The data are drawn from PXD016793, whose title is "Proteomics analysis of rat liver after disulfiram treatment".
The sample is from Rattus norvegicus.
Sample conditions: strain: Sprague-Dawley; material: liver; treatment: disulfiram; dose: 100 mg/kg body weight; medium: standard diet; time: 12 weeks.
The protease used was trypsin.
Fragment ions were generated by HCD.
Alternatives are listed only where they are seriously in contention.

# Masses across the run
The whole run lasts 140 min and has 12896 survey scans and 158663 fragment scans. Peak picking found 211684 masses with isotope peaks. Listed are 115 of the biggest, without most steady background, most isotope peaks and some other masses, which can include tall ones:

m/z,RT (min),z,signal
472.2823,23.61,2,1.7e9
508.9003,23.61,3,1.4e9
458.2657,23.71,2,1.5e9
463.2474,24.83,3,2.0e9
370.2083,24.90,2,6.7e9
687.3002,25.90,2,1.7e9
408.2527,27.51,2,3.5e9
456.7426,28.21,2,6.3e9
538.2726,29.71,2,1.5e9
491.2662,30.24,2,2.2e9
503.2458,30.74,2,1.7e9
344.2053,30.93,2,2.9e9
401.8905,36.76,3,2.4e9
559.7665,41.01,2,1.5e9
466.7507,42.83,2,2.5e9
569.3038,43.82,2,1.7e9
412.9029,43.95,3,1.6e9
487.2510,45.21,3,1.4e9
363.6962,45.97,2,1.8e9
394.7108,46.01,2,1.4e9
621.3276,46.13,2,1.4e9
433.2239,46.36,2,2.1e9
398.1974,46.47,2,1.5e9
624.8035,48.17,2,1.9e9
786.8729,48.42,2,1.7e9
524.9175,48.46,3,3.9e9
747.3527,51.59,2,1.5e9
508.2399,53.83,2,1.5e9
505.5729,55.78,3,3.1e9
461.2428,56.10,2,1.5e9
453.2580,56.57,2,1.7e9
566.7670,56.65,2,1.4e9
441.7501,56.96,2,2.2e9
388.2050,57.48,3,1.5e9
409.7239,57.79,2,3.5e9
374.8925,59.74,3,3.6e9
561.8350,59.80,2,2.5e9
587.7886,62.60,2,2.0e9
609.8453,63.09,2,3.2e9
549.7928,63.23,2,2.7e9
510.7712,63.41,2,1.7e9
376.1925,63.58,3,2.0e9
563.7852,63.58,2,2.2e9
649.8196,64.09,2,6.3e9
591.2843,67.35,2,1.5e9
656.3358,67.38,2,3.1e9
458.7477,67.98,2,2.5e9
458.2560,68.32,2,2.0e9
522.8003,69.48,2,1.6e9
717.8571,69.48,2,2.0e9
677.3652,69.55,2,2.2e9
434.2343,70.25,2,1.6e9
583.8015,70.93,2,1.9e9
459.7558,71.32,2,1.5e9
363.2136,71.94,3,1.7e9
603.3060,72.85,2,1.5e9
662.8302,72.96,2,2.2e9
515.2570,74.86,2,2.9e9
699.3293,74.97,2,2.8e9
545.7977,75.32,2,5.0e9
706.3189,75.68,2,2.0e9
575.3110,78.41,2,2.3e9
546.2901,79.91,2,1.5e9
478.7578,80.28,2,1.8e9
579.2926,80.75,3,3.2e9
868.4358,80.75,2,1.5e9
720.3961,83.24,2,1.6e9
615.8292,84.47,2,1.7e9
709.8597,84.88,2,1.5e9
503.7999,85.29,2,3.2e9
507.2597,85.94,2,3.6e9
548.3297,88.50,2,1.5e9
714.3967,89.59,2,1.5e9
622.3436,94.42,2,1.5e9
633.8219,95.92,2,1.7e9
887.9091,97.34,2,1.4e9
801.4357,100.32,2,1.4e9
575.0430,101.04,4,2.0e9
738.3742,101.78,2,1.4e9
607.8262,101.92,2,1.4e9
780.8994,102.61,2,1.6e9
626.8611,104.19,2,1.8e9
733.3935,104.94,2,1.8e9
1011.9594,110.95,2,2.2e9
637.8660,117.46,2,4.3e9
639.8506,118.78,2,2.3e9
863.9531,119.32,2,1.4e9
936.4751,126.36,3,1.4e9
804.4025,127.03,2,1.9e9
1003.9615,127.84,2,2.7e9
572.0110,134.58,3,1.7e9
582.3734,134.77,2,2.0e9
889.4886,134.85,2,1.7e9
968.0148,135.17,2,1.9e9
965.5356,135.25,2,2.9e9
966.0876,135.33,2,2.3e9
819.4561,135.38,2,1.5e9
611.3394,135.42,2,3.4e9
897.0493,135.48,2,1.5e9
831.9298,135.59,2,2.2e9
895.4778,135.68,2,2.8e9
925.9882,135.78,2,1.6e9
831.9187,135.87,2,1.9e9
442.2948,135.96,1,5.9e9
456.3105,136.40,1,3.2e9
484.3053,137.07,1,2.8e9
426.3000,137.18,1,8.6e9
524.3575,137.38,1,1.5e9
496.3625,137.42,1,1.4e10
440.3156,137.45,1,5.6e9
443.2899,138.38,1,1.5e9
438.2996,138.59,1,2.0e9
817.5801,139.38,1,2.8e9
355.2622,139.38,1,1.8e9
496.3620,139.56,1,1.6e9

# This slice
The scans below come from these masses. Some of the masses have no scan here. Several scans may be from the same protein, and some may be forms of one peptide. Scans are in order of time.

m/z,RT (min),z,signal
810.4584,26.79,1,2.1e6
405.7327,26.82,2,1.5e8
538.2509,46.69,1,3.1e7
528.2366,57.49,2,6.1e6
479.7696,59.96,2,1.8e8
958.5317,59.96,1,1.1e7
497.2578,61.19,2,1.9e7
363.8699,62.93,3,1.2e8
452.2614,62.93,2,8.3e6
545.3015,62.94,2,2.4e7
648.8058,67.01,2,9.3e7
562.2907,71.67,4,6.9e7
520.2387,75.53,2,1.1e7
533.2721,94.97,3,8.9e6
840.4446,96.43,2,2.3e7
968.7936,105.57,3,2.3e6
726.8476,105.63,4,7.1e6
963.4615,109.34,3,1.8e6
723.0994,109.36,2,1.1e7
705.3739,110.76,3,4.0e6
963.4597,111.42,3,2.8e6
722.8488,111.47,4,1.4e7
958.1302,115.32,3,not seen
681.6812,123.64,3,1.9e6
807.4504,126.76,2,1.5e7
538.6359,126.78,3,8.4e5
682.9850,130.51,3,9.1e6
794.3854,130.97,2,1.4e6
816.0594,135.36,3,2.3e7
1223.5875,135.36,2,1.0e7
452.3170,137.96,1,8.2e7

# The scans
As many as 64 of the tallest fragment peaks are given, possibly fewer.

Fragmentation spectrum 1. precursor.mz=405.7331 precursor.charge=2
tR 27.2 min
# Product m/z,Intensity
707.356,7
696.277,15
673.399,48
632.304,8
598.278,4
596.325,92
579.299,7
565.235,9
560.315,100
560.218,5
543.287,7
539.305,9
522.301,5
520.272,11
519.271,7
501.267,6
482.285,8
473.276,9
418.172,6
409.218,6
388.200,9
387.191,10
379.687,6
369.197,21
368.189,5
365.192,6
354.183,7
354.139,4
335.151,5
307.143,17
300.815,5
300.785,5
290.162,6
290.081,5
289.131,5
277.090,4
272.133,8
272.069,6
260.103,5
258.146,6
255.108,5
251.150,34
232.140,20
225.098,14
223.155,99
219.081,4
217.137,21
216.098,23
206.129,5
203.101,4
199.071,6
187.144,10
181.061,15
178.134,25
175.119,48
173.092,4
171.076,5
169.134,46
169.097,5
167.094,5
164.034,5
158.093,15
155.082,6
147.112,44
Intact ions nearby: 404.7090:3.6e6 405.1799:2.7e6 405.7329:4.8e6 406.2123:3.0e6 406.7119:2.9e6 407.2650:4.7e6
Peaks accounted for:
158.093: y1-NH3
175.119: y1
223.155: a2
251.150: b2
272.133: y2-NH3
409.218: b4
473.276: y4
522.301: b5
543.287: y5-NH3
560.315: y5
673.399: y6
Possible sequences: {"HISAINR": "98%"}
Protein: Urocanate hydratase (Uroc1, D3ZIC2)

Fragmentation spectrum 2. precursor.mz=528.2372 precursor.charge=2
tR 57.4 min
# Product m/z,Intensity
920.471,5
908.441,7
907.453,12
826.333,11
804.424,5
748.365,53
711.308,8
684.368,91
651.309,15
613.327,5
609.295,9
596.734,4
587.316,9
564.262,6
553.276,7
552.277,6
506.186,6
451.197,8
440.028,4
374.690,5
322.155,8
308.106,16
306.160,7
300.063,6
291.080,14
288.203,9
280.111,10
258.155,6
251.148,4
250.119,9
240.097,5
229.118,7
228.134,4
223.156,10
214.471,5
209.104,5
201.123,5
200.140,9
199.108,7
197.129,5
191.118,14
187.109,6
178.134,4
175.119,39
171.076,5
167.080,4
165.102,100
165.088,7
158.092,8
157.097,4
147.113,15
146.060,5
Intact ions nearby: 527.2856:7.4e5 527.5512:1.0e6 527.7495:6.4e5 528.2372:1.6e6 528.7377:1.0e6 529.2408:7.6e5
Peaks accounted for:
158.092: y1-NH3
175.119: y1
258.155: y2-CH4SO
280.111: a2
308.106: b2
322.155: y2
374.690: y6^2
451.197: y3
587.316: y5-CH4SO
651.309: y5
684.368: y6-CH4SO
748.365: y6
Possible sequences: {"FC(+57.02)PSIEM(+15.99)R": "99%"}
Protein: Urocanate hydratase (Uroc1, D3ZIC2)

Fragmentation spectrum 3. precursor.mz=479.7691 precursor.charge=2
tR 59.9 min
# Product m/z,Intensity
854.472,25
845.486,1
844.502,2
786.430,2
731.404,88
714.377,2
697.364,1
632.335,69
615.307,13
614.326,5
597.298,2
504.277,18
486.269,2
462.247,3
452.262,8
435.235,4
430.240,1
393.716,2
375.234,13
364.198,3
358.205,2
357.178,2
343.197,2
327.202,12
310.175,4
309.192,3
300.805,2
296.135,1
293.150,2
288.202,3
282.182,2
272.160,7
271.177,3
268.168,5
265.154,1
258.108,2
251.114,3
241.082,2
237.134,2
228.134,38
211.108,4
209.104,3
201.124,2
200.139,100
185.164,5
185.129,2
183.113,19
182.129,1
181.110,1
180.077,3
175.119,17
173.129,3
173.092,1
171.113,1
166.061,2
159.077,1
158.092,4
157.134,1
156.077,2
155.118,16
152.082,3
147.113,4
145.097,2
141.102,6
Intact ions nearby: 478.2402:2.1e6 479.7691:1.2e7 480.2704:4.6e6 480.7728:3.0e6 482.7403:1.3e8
Peaks accounted for:
158.092: y1-NH3
173.129: internal SL-CO
175.119: y1
183.113: internal SL-H2O
200.139: a2
201.124: internal SL
211.108: b2-NH3
228.134: b2
258.108: internal QE
271.177: y2-NH3
288.202: y2
309.192: b3-H2O
310.175: b3-NH3
327.202: b3
357.178: internal VQE
358.205: y3-NH3
375.234: y3
486.269: y4-H2O
504.277: y4
614.326: y5-H2O
615.307: y5-NH3
632.335: y5
714.377: y6-NH3
731.404: y6
Possible sequences: {"NLVQESLR": "99%"}
Protein: Urocanate hydratase (Uroc1, D3ZIC2)

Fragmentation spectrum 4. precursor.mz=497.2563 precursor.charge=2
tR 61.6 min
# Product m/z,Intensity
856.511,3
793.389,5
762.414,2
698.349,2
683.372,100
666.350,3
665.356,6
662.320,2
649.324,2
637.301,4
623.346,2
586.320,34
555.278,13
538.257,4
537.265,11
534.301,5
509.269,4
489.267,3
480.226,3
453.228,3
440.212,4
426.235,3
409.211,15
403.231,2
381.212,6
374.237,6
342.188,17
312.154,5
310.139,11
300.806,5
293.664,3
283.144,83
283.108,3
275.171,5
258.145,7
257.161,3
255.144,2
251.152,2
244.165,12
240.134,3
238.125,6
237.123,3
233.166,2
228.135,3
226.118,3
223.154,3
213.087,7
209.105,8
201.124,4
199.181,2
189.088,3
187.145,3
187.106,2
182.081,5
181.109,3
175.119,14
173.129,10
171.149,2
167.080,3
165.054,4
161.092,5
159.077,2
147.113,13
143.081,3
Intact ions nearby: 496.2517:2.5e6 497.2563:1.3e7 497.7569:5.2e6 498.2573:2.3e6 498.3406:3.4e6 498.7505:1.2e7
Peaks accounted for:
147.113: y1
213.087: internal PD
228.135: internal VQ
257.161: y2-H2O
258.145: y2-NH3
275.171: y2
283.144: a2
293.664: y5^2
310.139: internal PPD
312.154: internal PDV
342.188: y6^2
374.237: y3
409.211: internal PPDV
440.212: internal PDVQ
489.267: y4
537.265: internal PPDVQ
586.320: y5
665.356: y6-H2O
666.350: y6-NH3
683.372: y6
Possible sequences: {"YFPPDVQK": "99%"}
Protein: Urocanate hydratase (Uroc1, D3ZIC2)

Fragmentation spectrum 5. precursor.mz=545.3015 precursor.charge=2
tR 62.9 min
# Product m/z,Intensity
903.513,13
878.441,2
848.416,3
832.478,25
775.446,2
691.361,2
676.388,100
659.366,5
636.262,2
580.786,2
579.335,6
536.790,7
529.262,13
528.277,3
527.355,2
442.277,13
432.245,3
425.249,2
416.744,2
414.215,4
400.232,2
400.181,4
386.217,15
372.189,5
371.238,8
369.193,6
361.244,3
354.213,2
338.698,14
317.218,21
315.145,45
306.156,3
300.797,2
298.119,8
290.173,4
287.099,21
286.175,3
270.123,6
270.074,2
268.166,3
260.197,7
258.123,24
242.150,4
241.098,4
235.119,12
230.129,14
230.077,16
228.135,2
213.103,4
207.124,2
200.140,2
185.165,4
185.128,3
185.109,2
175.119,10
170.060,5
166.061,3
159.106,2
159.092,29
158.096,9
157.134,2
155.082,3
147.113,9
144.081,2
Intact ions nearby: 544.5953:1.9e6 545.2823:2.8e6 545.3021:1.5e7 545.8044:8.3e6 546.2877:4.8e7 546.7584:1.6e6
Peaks accounted for:
159.092: Imm-W
175.119: y1
207.124: internal PH-CO
228.135: internal AGV
230.129: a2
235.119: internal PH
258.123: b2
268.166: internal APV
290.173: y5^2
306.156: internal PHA
315.145: b3
338.698: y6^2
354.213: y3-NH3
371.238: y3
386.217: a4
414.215: b4
416.744: y8^2
425.249: y4-NH3
442.277: y4
536.790: prec-NH3^2
579.335: y5
659.366: y6-NH3
676.388: y6
832.478: y8
903.513: y9
Possible sequences: {"WAGVPHAPVR": "99%"}
Protein: Urocanate hydratase (Uroc1, D3ZIC2)

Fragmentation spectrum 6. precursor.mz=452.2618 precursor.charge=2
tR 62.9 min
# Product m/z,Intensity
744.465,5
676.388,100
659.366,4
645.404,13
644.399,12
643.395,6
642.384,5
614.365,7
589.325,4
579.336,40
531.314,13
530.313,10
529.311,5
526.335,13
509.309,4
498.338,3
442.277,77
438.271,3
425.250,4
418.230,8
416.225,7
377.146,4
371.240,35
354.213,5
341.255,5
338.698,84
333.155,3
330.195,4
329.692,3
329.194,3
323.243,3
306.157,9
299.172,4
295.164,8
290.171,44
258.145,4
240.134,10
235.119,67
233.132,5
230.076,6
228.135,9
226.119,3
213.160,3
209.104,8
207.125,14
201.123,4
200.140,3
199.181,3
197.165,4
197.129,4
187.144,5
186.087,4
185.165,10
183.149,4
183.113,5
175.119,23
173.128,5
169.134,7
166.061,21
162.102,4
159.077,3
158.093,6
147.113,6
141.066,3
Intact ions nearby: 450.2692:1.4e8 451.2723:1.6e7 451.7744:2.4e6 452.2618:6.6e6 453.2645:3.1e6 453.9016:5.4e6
Compared with scan 5, the neutral mass is about 186.08 Da lighter. The two peak together, so the shorter may have broken off the longer in the ion source. The peaks in common include scan 5's y1, y3, y4, y5, y5^2, y6 and y6^2. Moved by the same mass: scan 5's b4 to 228.135 (b3 here).
Peaks accounted for:
158.093: y1-NH3
169.134: internal VP-CO
175.119: y1
197.129: internal VP
200.140: a3
207.125: internal PH-CO
209.104: internal HA
228.135: b3
235.119: internal PH
290.171: y5^2
306.157: internal PHA
338.698: y6^2
354.213: y3-NH3
371.240: y3
425.250: y4-NH3
442.277: y4
579.336: y5
659.366: y6-NH3
676.388: y6
Possible sequences: {"AGVPHAPVR": "99%"}
Protein: Urocanate hydratase (Uroc1, D3ZIC2)

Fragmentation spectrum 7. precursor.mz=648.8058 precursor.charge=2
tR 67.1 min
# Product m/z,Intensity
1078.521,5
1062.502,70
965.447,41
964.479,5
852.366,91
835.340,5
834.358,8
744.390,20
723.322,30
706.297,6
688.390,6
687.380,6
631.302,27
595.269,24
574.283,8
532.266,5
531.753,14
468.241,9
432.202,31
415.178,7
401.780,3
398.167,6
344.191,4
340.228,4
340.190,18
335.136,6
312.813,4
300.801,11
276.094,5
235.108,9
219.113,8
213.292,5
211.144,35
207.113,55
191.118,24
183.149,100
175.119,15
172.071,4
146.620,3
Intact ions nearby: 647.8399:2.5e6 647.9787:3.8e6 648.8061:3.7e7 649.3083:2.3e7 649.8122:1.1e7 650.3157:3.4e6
Peaks accounted for:
175.119: y1
183.149: internal PI-CO
207.113: a2
211.144: internal PI
235.108: b2
415.178: y3-NH3
432.202: y3
468.241: internal PIEQ
531.753: y8^2
574.283: b5
595.269: y4
706.297: y5-NH3
723.322: y5
834.358: y6-H2O
835.340: y6-NH3
852.366: y6
965.447: y7
1062.502: y8
Possible sequences: {"AYPIEQYPC(+57.02)R": "99%"}
Protein: Urocanate hydratase (Uroc1, D3ZIC2)

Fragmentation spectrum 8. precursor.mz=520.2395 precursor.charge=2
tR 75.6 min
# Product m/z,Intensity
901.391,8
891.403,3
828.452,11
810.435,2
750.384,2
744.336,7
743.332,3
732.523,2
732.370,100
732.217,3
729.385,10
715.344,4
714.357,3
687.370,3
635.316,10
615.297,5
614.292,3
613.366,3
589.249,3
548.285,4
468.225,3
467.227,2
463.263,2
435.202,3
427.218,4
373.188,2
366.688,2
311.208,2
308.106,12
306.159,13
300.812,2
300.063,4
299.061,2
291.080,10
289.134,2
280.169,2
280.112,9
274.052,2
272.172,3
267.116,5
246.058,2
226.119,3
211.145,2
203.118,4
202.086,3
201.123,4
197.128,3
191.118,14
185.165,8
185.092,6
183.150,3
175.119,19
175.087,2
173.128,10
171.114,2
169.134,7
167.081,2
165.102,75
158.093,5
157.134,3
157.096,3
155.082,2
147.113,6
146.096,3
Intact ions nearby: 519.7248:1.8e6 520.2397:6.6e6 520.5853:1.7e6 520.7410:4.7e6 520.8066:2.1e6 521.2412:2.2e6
Compared with scan 2, the neutral mass is about 16.00 Da lighter. Recurring here: that scan's b2 and y1. Shifted by that mass, divided by the ion's charge: that scan's y2 to 306.159, y3 to 435.202, y5 to 635.316, y6 to 732.370, y6^2 to 366.688.
Peaks accounted for:
157.096: internal PS-CO
158.093: y1-NH3
167.081: internal PS-H2O
173.128: internal SI-CO
175.119: y1
185.092: internal PS
201.123: internal SI
280.112: a2
289.134: y2-NH3
306.159: y2
308.106: b2
366.688: y6^2
427.218: internal PSIE
435.202: y3
548.285: y4
635.316: y5
714.357: y6-H2O
715.344: y6-NH3
732.370: y6
Possible sequences: {"FC(+57.02)PSIEMR": "99%"}
Protein: Urocanate hydratase (Uroc1, D3ZIC2)

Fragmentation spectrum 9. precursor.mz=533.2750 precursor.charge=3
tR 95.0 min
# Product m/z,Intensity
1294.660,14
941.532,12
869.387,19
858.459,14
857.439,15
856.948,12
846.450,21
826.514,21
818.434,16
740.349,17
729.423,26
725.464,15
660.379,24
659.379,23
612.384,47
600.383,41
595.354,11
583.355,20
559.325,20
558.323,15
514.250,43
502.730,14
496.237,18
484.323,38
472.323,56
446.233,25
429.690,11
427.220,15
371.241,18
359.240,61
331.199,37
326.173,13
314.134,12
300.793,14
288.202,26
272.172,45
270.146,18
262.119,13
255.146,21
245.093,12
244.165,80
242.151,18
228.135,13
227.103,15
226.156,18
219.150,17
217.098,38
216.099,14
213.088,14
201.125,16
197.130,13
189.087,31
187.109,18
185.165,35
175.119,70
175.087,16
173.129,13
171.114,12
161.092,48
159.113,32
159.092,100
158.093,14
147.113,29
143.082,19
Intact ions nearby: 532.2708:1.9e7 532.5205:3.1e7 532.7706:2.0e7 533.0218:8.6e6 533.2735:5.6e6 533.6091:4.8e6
Peaks accounted for:
158.093: y1-NH3
171.114: a2
175.119: y1
288.202: y2
314.134: b3
326.173: internal PDL
359.240: y3
427.220: b4
472.323: y4
496.237: b5-H2O
514.250: b5
583.355: y5-NH3
600.383: y5
729.423: y6
740.349: b7
858.459: y7
869.387: b8
Possible sequences: {"TPDLSPEEEQLALR": "99%"}
Protein: Urocanate hydratase (Uroc1, D3ZIC2)

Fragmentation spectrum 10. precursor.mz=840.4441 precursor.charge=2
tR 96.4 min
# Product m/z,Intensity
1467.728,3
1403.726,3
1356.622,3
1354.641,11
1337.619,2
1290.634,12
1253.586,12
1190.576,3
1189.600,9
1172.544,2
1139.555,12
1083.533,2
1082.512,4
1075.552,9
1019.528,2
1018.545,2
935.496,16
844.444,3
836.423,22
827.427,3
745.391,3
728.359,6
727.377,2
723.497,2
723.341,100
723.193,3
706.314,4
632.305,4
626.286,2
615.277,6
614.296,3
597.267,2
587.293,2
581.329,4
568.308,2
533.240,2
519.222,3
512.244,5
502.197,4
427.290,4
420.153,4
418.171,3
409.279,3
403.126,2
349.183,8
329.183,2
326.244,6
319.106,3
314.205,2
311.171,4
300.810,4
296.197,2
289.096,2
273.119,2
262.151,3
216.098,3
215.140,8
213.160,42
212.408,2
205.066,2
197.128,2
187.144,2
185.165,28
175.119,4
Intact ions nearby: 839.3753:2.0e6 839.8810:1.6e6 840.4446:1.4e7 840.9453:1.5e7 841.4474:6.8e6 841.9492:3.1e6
Peaks accounted for:
175.119: y1
185.165: a2
187.144: internal IT-CO
197.128: internal IT-H2O
205.066: internal GM(+15.99)
213.160: b2
215.140: internal IT
216.098: internal TN
262.151: y2
273.119: internal TNG
296.197: internal VIT-H2O
311.171: internal ITN-H2O
314.205: internal VIT
319.106: internal NGM(+15.99)
326.244: b3
329.183: internal ITN
349.183: y3
409.279: b4-H2O
420.153: internal TNGM(+15.99)
427.290: b4
512.244: y4
581.329: b6-NH3
626.286: y5
706.314: y6-NH3
723.341: y6
727.377: b7-H2O
728.359: b7-NH3
745.391: b7
827.427: b8-NH3
836.423: y7
935.496: y8
1075.552: y10-CH4SO
1139.555: y10
1189.600: y11-CH4SO
1253.586: y11
1290.634: y12-CH4SO
1337.619: y12-NH3
1354.641: y12
1403.726: y13-CH4SO
1467.728: y13
Possible sequences: {"LVITNGM(+15.99)VIPNYSSR": "99%"}
Protein: Urocanate hydratase (Uroc1, D3ZIC2)

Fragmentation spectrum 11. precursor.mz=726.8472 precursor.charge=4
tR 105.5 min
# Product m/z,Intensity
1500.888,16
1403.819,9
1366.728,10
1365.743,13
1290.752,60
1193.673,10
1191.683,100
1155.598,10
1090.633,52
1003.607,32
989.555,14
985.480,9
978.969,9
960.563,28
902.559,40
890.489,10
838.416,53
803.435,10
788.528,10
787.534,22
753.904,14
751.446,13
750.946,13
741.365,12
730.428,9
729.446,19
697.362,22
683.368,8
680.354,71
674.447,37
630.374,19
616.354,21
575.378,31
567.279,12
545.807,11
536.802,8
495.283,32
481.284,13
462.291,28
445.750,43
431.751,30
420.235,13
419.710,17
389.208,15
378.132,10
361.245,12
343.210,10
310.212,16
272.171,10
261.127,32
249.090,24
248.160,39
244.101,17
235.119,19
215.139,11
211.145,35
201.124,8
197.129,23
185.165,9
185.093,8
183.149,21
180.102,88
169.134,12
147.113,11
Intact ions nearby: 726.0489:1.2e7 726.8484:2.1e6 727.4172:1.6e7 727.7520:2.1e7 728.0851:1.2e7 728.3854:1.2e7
Peaks accounted for:
185.093: b2-CH4SO
249.090: b2
272.171: y2
343.210: y3
378.132: b3
419.710: y8^2
683.368: y13^2
741.365: y7
838.416: y8
978.969: y18^2
985.480: y9
1155.598: y11
1365.743: y13
Possible sequences: {"M(+15.99)TEEQTLVM(+15.99)YSGHPLGLFPSSSHAPR": "90%"}
Protein: Urocanate hydratase (Uroc1, D3ZIC2)

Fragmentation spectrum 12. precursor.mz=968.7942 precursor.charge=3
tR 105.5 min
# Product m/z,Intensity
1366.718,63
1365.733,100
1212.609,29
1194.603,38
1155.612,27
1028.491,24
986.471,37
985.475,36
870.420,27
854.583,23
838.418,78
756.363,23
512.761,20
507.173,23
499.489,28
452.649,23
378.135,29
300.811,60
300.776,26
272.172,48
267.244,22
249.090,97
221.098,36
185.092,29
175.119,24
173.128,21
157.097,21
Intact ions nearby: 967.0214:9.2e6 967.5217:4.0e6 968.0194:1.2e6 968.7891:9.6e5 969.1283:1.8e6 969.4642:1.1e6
Same neutral mass as scan 11, at another charge and at about the same time. Recurring here: that scan's b2, b3, y2, y8, y9 and y13.
Peaks accounted for:
175.119: y1
185.092: b2-CH4SO
221.098: a2
249.090: b2
272.172: y2
378.135: b3
507.173: b4
838.418: y8
985.475: y9
986.471: y9 iso1
1365.733: y13
Possible sequences: {"M(+15.99)TEEQTLVM(+15.99)YSGHPLGLFPSSSHAPR": "90%"}
Protein: Urocanate hydratase (Uroc1, D3ZIC2)

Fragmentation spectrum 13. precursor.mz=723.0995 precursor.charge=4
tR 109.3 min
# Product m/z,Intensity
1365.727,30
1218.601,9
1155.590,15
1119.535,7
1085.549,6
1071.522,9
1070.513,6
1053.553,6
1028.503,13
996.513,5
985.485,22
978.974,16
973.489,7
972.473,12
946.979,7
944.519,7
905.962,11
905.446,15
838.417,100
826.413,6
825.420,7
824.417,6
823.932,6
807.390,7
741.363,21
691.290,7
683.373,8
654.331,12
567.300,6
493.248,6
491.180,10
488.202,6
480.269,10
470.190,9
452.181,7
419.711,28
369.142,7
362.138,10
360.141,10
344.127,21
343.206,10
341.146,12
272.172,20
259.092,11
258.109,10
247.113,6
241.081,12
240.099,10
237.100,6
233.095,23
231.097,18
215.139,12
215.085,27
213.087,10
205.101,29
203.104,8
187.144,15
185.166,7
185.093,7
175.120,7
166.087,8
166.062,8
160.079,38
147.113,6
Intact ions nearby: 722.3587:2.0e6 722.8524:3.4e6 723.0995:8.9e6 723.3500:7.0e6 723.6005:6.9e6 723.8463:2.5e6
Peaks accounted for:
175.120: y1
185.093: internal PS
187.144: internal TL-CO
203.104: internal TE-CO
205.101: a2
213.087: internal TE-H2O
215.085: b2-H2O
215.139: internal TL
231.097: internal TE
233.095: b2
240.099: internal EQ-H2O
241.081: internal EE-H2O
247.113: internal VM(+15.99)
258.109: internal EQ
259.092: internal EE
272.172: y2
343.206: y3
344.127: b3-H2O
360.141: internal TEE
362.138: b3
419.711: y8^2
480.269: y4
488.202: internal TEEQ
491.180: b4
493.248: y9^2
567.300: y5
654.331: y6
683.373: y13^2
741.363: y7
838.417: y8
905.446: y17^2
946.979: y18-CH4SO^2
978.974: y18^2
985.485: y9
996.513: y19-CH4SO^2
1028.503: y19^2
1155.590: y11
1365.727: y13
Possible sequences: {"MTEEQTLVM(+15.99)YSGHPLGLFPSSSHAPR isolated at M+1": "99%"}
Protein: Urocanate hydratase (Uroc1, D3ZIC2)

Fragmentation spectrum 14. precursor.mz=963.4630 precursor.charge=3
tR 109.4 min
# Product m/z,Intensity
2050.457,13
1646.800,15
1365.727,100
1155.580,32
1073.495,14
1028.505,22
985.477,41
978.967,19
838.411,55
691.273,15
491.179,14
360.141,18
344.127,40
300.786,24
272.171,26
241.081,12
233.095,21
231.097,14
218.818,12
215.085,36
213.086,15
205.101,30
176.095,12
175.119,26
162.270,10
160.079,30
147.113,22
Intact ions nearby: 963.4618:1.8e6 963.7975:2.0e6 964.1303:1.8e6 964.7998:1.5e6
Compared with scan 11, the neutral mass is about 15.99 Da lighter. Recurring here: scan 11's y2, y8, y9, y11, y13 and y18^2. Shifted by that mass: that scan's b2 to 233.095.
Peaks accounted for:
175.119: y1
205.101: a2
213.086: internal TE-H2O
215.085: b2-H2O
231.097: internal TE
233.095: b2
272.171: y2
344.127: b3-H2O
360.141: internal TEE
491.179: b4
838.411: y8
978.967: y18^2
985.477: y9
1028.505: y19^2
1155.580: y11
1365.727: y13
Possible sequences: {"MTEEQTLVM(+15.99)YSGHPLGLFPSSSHAPR": "90%"}
Protein: Urocanate hydratase (Uroc1, D3ZIC2)

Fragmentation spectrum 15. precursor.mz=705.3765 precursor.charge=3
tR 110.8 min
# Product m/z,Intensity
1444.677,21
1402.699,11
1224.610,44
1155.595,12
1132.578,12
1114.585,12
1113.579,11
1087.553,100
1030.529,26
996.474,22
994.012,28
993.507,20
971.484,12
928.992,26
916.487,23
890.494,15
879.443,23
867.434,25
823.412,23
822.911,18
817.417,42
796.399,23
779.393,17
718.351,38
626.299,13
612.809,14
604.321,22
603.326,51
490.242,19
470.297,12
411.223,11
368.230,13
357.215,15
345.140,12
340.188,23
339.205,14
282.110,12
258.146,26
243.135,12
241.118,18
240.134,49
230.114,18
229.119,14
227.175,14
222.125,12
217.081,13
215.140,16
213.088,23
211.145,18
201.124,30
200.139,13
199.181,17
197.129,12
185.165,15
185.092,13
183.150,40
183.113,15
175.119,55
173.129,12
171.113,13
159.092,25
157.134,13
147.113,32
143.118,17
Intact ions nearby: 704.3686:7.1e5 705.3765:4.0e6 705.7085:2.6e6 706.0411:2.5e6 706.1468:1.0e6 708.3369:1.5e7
Peaks accounted for:
143.118: internal LG-CO
159.092: Imm-W
171.113: internal LG
173.129: internal LS-CO
175.119: y1
183.113: internal LS-H2O
201.124: internal LS
229.119: internal EV
240.134: b2-H2O
241.118: b2-NH3
258.146: b2
339.205: b3-H2O
340.188: b3-NH3
357.215: b3
470.297: b4
490.242: y3
603.326: y4
612.809: y10^2
718.351: y5
779.393: y13^2
817.417: y6
822.911: y14^2
823.412: y14^2 iso1
879.443: y15^2
890.494: b8
916.487: y7
928.992: y16^2
993.507: y17^2
994.012: y17^2 iso1
1030.529: y8
1087.553: y9
1224.610: y10
1444.677: y12
Possible sequences: {"KEVLSLGYHGNVVDLWER": "99%"}
Protein: Urocanate hydratase (Uroc1, D3ZIC2)

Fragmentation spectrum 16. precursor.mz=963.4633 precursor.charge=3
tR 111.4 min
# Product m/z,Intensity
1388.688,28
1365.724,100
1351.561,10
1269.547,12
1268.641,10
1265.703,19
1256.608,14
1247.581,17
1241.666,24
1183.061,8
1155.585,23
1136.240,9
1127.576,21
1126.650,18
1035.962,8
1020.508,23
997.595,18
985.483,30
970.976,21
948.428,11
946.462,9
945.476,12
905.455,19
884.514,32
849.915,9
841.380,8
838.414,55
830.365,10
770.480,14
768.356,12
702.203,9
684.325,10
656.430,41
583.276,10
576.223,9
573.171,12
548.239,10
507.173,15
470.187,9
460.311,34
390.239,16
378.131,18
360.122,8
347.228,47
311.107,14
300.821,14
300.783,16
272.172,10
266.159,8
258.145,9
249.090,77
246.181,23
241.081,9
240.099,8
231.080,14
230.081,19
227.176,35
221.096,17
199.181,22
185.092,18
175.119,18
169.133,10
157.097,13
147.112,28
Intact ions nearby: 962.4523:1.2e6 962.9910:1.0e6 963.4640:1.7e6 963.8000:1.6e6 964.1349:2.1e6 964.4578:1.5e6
Same precursor as scan 14, but 2 min later. A modification may sit on another residue here, which would move the fragments between the two sites. Recurring here: scan 14's y1, y2, y8, y9, y11 and y13.
Peaks accounted for:
175.119: y1
185.092: b2-CH4SO
221.096: a2
231.080: b2-H2O
249.090: b2
272.172: y2
360.122: b3-H2O
378.131: b3
507.173: b4
838.414: y8
905.455: y17^2
948.428: b8
970.976: y18^2
985.483: y9
1020.508: y19^2
1127.576: y21^2
1155.585: y11
1365.724: y13
Possible sequences: {"M(+15.99)TEEQTLVMYSGHPLGLFPSSSHAPR": "99%"}
Protein: Urocanate hydratase (Uroc1, D3ZIC2)

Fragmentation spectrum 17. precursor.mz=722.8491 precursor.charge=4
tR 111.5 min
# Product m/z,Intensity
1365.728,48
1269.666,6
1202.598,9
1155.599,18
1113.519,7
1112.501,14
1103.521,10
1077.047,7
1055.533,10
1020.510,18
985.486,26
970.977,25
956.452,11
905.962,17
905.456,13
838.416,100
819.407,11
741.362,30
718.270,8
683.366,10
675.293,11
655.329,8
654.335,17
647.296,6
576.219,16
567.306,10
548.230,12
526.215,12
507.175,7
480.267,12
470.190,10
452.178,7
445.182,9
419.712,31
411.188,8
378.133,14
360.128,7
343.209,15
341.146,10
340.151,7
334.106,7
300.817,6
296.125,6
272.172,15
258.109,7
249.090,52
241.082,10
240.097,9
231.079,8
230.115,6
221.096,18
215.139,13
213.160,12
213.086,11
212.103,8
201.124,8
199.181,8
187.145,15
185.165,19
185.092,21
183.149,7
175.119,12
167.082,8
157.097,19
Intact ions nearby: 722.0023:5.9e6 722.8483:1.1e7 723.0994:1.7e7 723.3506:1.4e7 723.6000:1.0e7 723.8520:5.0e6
The same neutral mass as scan 14, in a different charge state, but 2 min later. A modification may sit on another residue here, which would move the fragments between the two sites. Shared peaks include that scan's y1, y2, y8, y9, y11 and y13.
Peaks accounted for:
175.119: y1
185.092: b2-CH4SO
185.165: internal LV-CO
187.145: internal TL-CO
212.103: internal QT-H2O
213.160: internal LV
215.139: internal TL
221.096: a2
230.115: internal QT
231.079: b2-H2O
240.097: internal EQ-H2O
249.090: b2
258.109: internal EQ
272.172: y2
343.209: y3
378.133: b3
419.712: y8^2
445.182: internal YSGH
480.267: y4
507.175: b4
654.335: y6
683.366: y13^2
718.270: b6-H2O
741.362: y7
838.416: y8
905.456: y17^2
905.962: y17^2 iso1
970.977: y18^2
985.486: y9
1020.510: y19^2
1077.047: y20^2
1155.599: y11
1365.728: y13
Possible sequences: {"M(+15.99)TEEQTLVMYSGHPLGLFPSSSHAPR": "99%"}
Protein: Urocanate hydratase (Uroc1, D3ZIC2)

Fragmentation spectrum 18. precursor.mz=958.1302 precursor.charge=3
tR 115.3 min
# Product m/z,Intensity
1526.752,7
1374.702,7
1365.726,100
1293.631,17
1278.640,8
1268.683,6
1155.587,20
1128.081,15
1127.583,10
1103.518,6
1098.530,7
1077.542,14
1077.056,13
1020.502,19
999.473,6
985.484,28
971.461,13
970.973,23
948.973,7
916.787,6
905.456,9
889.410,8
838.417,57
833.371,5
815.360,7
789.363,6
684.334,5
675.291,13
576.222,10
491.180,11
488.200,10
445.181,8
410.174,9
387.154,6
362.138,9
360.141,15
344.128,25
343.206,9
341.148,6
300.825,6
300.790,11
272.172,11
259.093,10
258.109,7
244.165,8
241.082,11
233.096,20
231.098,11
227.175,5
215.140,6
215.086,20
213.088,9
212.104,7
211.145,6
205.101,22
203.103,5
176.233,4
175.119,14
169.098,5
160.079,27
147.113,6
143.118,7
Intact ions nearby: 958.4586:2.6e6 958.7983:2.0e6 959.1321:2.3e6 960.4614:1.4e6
Against scan 14, the neutral mass is about 16.00 Da lighter. The peaks in common include scan 14's b2, b4, y1, y2, y8, y9, y11 and y13. Moved by the same mass, divided by the ion's charge: that scan's y18^2 to 970.973, y19^2 to 1020.502.
Peaks accounted for:
169.098: internal AP
175.119: y1
203.103: internal TE-CO
205.101: a2
211.145: internal PL
213.088: internal TE-H2O
215.086: b2-H2O
215.140: internal TL
231.098: internal TE
233.096: b2
241.082: internal EE-H2O
258.109: internal EQ
259.093: internal EE
272.172: y2
343.206: y3
344.128: b3-H2O
360.141: internal TEE
362.138: b3
445.181: internal YSGH
488.200: internal TEEQ
491.180: b4
815.360: b7-H2O
833.371: b7
838.417: y8
905.456: y17^2
970.973: y18^2
985.484: y9
1020.502: y19^2
1077.056: y20^2
1127.583: y21^2
1128.081: y21^2 iso1
1155.587: y11
1268.683: y12
1365.726: y13
Possible sequences: {"MTEEQTLVMYSGHPLGLFPSSSHAPR": "99%"}
Protein: Urocanate hydratase (Uroc1, D3ZIC2)

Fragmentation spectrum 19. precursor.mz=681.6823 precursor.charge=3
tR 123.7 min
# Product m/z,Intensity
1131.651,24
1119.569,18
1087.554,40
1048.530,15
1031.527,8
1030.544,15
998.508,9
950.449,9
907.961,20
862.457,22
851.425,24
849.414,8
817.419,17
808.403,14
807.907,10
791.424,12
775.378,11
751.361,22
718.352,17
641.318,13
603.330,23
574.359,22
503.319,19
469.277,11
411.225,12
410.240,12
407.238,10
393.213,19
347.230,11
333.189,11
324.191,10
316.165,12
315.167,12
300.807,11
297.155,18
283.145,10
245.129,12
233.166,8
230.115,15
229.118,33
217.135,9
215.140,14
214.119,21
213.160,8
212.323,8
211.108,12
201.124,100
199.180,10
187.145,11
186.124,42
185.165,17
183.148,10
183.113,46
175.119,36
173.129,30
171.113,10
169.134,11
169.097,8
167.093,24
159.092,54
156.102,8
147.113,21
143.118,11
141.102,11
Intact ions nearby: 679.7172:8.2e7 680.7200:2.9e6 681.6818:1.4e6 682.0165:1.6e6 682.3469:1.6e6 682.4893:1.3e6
Relative to scan 15, the neutral mass is about 71.08 Da lighter. The peaks in common include scan 15's y1, y4, y5, y6, y8 and y9.
Peaks accounted for:
159.092: Imm-W
175.119: y1
201.124: a2
211.108: b2-H2O
229.118: b2
324.191: b3-H2O
411.225: b4-H2O
603.330: y4
641.318: y10^2
718.352: y5
751.361: y12^2
807.907: y13^2
808.403: y13^2 iso1
817.419: y6
851.425: y14^2
907.961: y15^2
1030.544: y8
1087.554: y9
Possible sequences: {"EVLSLGYH(+57.02)GNVVDLWER": "90%"}
Protein: Urocanate hydratase (Uroc1, D3ZIC2)

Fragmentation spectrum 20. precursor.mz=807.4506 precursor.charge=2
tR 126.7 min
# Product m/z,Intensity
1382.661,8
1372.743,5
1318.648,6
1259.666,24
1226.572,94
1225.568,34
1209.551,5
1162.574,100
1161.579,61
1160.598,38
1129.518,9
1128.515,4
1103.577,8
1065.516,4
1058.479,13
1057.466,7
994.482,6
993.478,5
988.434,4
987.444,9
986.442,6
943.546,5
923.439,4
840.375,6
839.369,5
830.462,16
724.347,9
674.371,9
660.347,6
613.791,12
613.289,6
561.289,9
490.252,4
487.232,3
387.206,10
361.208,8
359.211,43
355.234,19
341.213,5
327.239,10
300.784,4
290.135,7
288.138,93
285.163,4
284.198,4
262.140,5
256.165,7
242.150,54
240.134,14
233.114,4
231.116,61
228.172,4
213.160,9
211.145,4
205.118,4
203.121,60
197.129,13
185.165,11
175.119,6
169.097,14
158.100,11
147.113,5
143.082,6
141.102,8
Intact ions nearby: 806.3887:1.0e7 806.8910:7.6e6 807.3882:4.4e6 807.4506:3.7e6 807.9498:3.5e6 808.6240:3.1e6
Peaks accounted for:
143.082: b2
147.113: y1
242.150: b3
262.140: y2
284.198: internal AVI
327.239: a4
355.234: b4
361.208: y3
490.252: y4
561.289: y5
674.371: y6
830.462: y8
943.546: y9
1103.577: y10
1160.598: y11
1259.666: y12
1372.743: y13
Possible sequences: {"AAVIVGC(+57.02)IGVIAEVDK": "99%"}
Protein: Urocanate hydratase (Uroc1, D3ZIC2)
Likely interfering peptide: MVGVPAAFDMM(+15.99)LTGR [z=2] - y1 175.119, b2 231.116, b3 288.138, b4 387.206, y6 724.347, y8 986.442, y10 1128.515, y11 1225.568

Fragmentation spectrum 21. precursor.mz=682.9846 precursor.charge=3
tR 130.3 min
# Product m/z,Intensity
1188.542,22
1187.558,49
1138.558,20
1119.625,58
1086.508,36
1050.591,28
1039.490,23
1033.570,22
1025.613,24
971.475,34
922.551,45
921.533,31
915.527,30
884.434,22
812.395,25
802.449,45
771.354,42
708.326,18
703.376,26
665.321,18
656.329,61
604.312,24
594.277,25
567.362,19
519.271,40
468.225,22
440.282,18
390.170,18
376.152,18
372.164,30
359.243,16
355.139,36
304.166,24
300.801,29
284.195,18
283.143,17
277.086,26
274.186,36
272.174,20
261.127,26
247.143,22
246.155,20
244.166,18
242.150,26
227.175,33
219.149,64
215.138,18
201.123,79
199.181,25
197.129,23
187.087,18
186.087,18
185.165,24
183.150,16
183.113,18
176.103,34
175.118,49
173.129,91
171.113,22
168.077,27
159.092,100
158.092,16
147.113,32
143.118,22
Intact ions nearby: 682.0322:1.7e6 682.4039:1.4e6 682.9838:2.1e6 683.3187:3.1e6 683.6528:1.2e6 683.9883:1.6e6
Peaks accounted for:
158.092: a2
159.092: Imm-W
168.077: b2-H2O
175.118: y1
186.087: b2
246.155: y2
355.139: b3-NH3
359.243: y3
372.164: b3
376.152: internal M(+15.99)EV
390.170: internal LM(+15.99)E
468.225: b4-NH3
519.271: y4
594.277: y10^2
656.329: y5
708.326: y12^2
771.354: y6
884.434: y7
971.475: y8
1086.508: y9
1187.558: y10
Possible sequences: {"QGWLM(+15.99)EVTDSLDHC(+57.02)IAR": "99%"}
Protein: Urocanate hydratase (Uroc1, D3ZIC2)

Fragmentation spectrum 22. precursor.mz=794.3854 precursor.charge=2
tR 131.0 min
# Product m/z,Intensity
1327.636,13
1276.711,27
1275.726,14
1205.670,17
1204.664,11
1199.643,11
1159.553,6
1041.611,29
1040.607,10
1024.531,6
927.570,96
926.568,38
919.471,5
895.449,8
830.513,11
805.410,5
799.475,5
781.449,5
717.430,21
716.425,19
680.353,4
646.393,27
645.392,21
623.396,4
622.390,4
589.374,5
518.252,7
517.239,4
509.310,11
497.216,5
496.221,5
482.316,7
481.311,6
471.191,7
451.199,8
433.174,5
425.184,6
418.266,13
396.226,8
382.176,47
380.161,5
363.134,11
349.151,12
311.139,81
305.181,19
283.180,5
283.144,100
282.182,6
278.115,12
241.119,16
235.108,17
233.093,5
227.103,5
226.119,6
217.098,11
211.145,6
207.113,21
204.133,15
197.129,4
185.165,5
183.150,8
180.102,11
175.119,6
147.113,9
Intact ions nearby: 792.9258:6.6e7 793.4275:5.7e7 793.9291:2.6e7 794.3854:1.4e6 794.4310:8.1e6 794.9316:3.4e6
Peaks accounted for:
175.119: y1
197.129: b2-CH4SO
433.174: b4
680.353: y6
895.449: y8
1327.636: y12
Possible sequences: {"IM(+15.99)GDIFSQGFGPFR": "60%"}
Protein: Urocanate hydratase (Uroc1, D3ZIC2), if the peptide is right

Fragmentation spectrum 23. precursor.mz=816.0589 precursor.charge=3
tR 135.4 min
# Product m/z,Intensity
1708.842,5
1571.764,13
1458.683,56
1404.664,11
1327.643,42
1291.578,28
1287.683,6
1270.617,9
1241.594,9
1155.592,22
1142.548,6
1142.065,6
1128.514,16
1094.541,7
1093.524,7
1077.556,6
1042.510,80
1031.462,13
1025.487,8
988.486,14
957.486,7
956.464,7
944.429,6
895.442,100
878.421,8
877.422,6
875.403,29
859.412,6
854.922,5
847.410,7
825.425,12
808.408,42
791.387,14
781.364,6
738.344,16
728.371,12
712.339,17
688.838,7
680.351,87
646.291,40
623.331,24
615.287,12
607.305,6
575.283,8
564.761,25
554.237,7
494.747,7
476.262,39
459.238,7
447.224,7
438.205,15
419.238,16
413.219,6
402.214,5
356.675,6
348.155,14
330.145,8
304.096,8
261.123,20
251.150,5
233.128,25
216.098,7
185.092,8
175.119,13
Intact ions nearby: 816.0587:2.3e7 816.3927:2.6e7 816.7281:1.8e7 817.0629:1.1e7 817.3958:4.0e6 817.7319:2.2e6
Peaks accounted for:
175.119: y1
185.092: internal PS
216.098: internal SQ
233.128: a2
251.150: internal HI
261.123: b2
304.096: internal MGD
330.145: b3-H2O
348.155: b3
402.214: y3-NH3
419.238: y3
438.205: b7^2
447.224: internal PSYV
459.238: y4-NH3
476.262: y4
494.747: b8^2
575.283: internal PSYVQ
623.331: y5
646.291: b11^2
680.351: y6
712.339: internal PSYVQH
738.344: b6
791.387: y7-NH3
808.408: y7
847.410: a7
854.922: y15^2
875.403: b7
878.421: y8-NH3
895.442: y8
988.486: b8
1025.487: y9-NH3
1042.510: y9
1093.524: y19^2
1155.592: y10
1270.617: y11
1291.578: b11
1327.643: y12
1404.664: b12
1458.683: y13
1571.764: y14
Possible sequences: {"YPSYVQHIMGDIFSQGFGPFR": "99%"}
Protein: Urocanate hydratase (Uroc1, D3ZIC2)

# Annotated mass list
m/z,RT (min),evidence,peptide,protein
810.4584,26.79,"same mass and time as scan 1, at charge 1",HISAINR,Uroc1
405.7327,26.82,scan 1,HISAINR,Uroc1
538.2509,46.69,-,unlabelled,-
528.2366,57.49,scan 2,FC(+57.02)PSIEM(+15.99)R,Uroc1
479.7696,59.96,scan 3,NLVQESLR,Uroc1
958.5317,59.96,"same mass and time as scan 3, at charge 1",NLVQESLR,Uroc1
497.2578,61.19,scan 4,YFPPDVQK,Uroc1
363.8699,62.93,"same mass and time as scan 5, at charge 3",WAGVPHAPVR,Uroc1
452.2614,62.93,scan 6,AGVPHAPVR,Uroc1
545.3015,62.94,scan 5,WAGVPHAPVR,Uroc1
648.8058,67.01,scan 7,AYPIEQYPC(+57.02)R,Uroc1
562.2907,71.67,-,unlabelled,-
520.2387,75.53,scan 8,FC(+57.02)PSIEMR,Uroc1
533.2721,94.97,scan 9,TPDLSPEEEQLALR,Uroc1
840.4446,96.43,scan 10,LVITNGM(+15.99)VIPNYSSR,Uroc1
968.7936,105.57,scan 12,M(+15.99)TEEQTLVM(+15.99)YSGHPLGLFPSSSHAPR,Uroc1
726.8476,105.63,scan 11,M(+15.99)TEEQTLVM(+15.99)YSGHPLGLFPSSSHAPR,Uroc1
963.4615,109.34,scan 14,MTEEQTLVM(+15.99)YSGHPLGLFPSSSHAPR,Uroc1
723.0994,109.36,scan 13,MTEEQTLVM(+15.99)YSGHPLGLFPSSSHAPR isolated at M+1,Uroc1
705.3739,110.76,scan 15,KEVLSLGYHGNVVDLWER,Uroc1
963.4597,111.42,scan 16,M(+15.99)TEEQTLVMYSGHPLGLFPSSSHAPR,Uroc1
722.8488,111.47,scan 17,M(+15.99)TEEQTLVMYSGHPLGLFPSSSHAPR,Uroc1
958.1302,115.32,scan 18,MTEEQTLVMYSGHPLGLFPSSSHAPR,Uroc1
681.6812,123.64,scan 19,EVLSLGYH(+57.02)GNVVDLWER,Uroc1
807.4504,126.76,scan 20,AAVIVGC(+57.02)IGVIAEVDK,Uroc1
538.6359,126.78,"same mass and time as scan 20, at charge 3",AAVIVGC(+57.02)IGVIAEVDK,Uroc1
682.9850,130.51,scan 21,QGWLM(+15.99)EVTDSLDHC(+57.02)IAR,Uroc1
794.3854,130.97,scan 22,IM(+15.99)GDIFSQGFGPFR (uncertain),"Uroc1, if the peptide is right"
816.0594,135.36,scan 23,YPSYVQHIMGDIFSQGFGPFR,Uroc1
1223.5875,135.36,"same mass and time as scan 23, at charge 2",YPSYVQHIMGDIFSQGFGPFR,Uroc1
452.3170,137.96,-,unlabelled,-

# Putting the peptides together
- Scans 1, 2, 3, 4, 5, 6, 7, 8, 9, 10, 11, 12, 13, 14, 15, 16, 17, 18, 19, 20, 21 and 23: 15 peptides of Urocanate hydratase (Uroc1, D3ZIC2). These scans cover residues 23-46, 51-58, 79-96, 148-188, 259-274, 283-299, 307-324, 377-384, 386-392 and 430-450 of its 676 residues. Scan 22 may belong here too.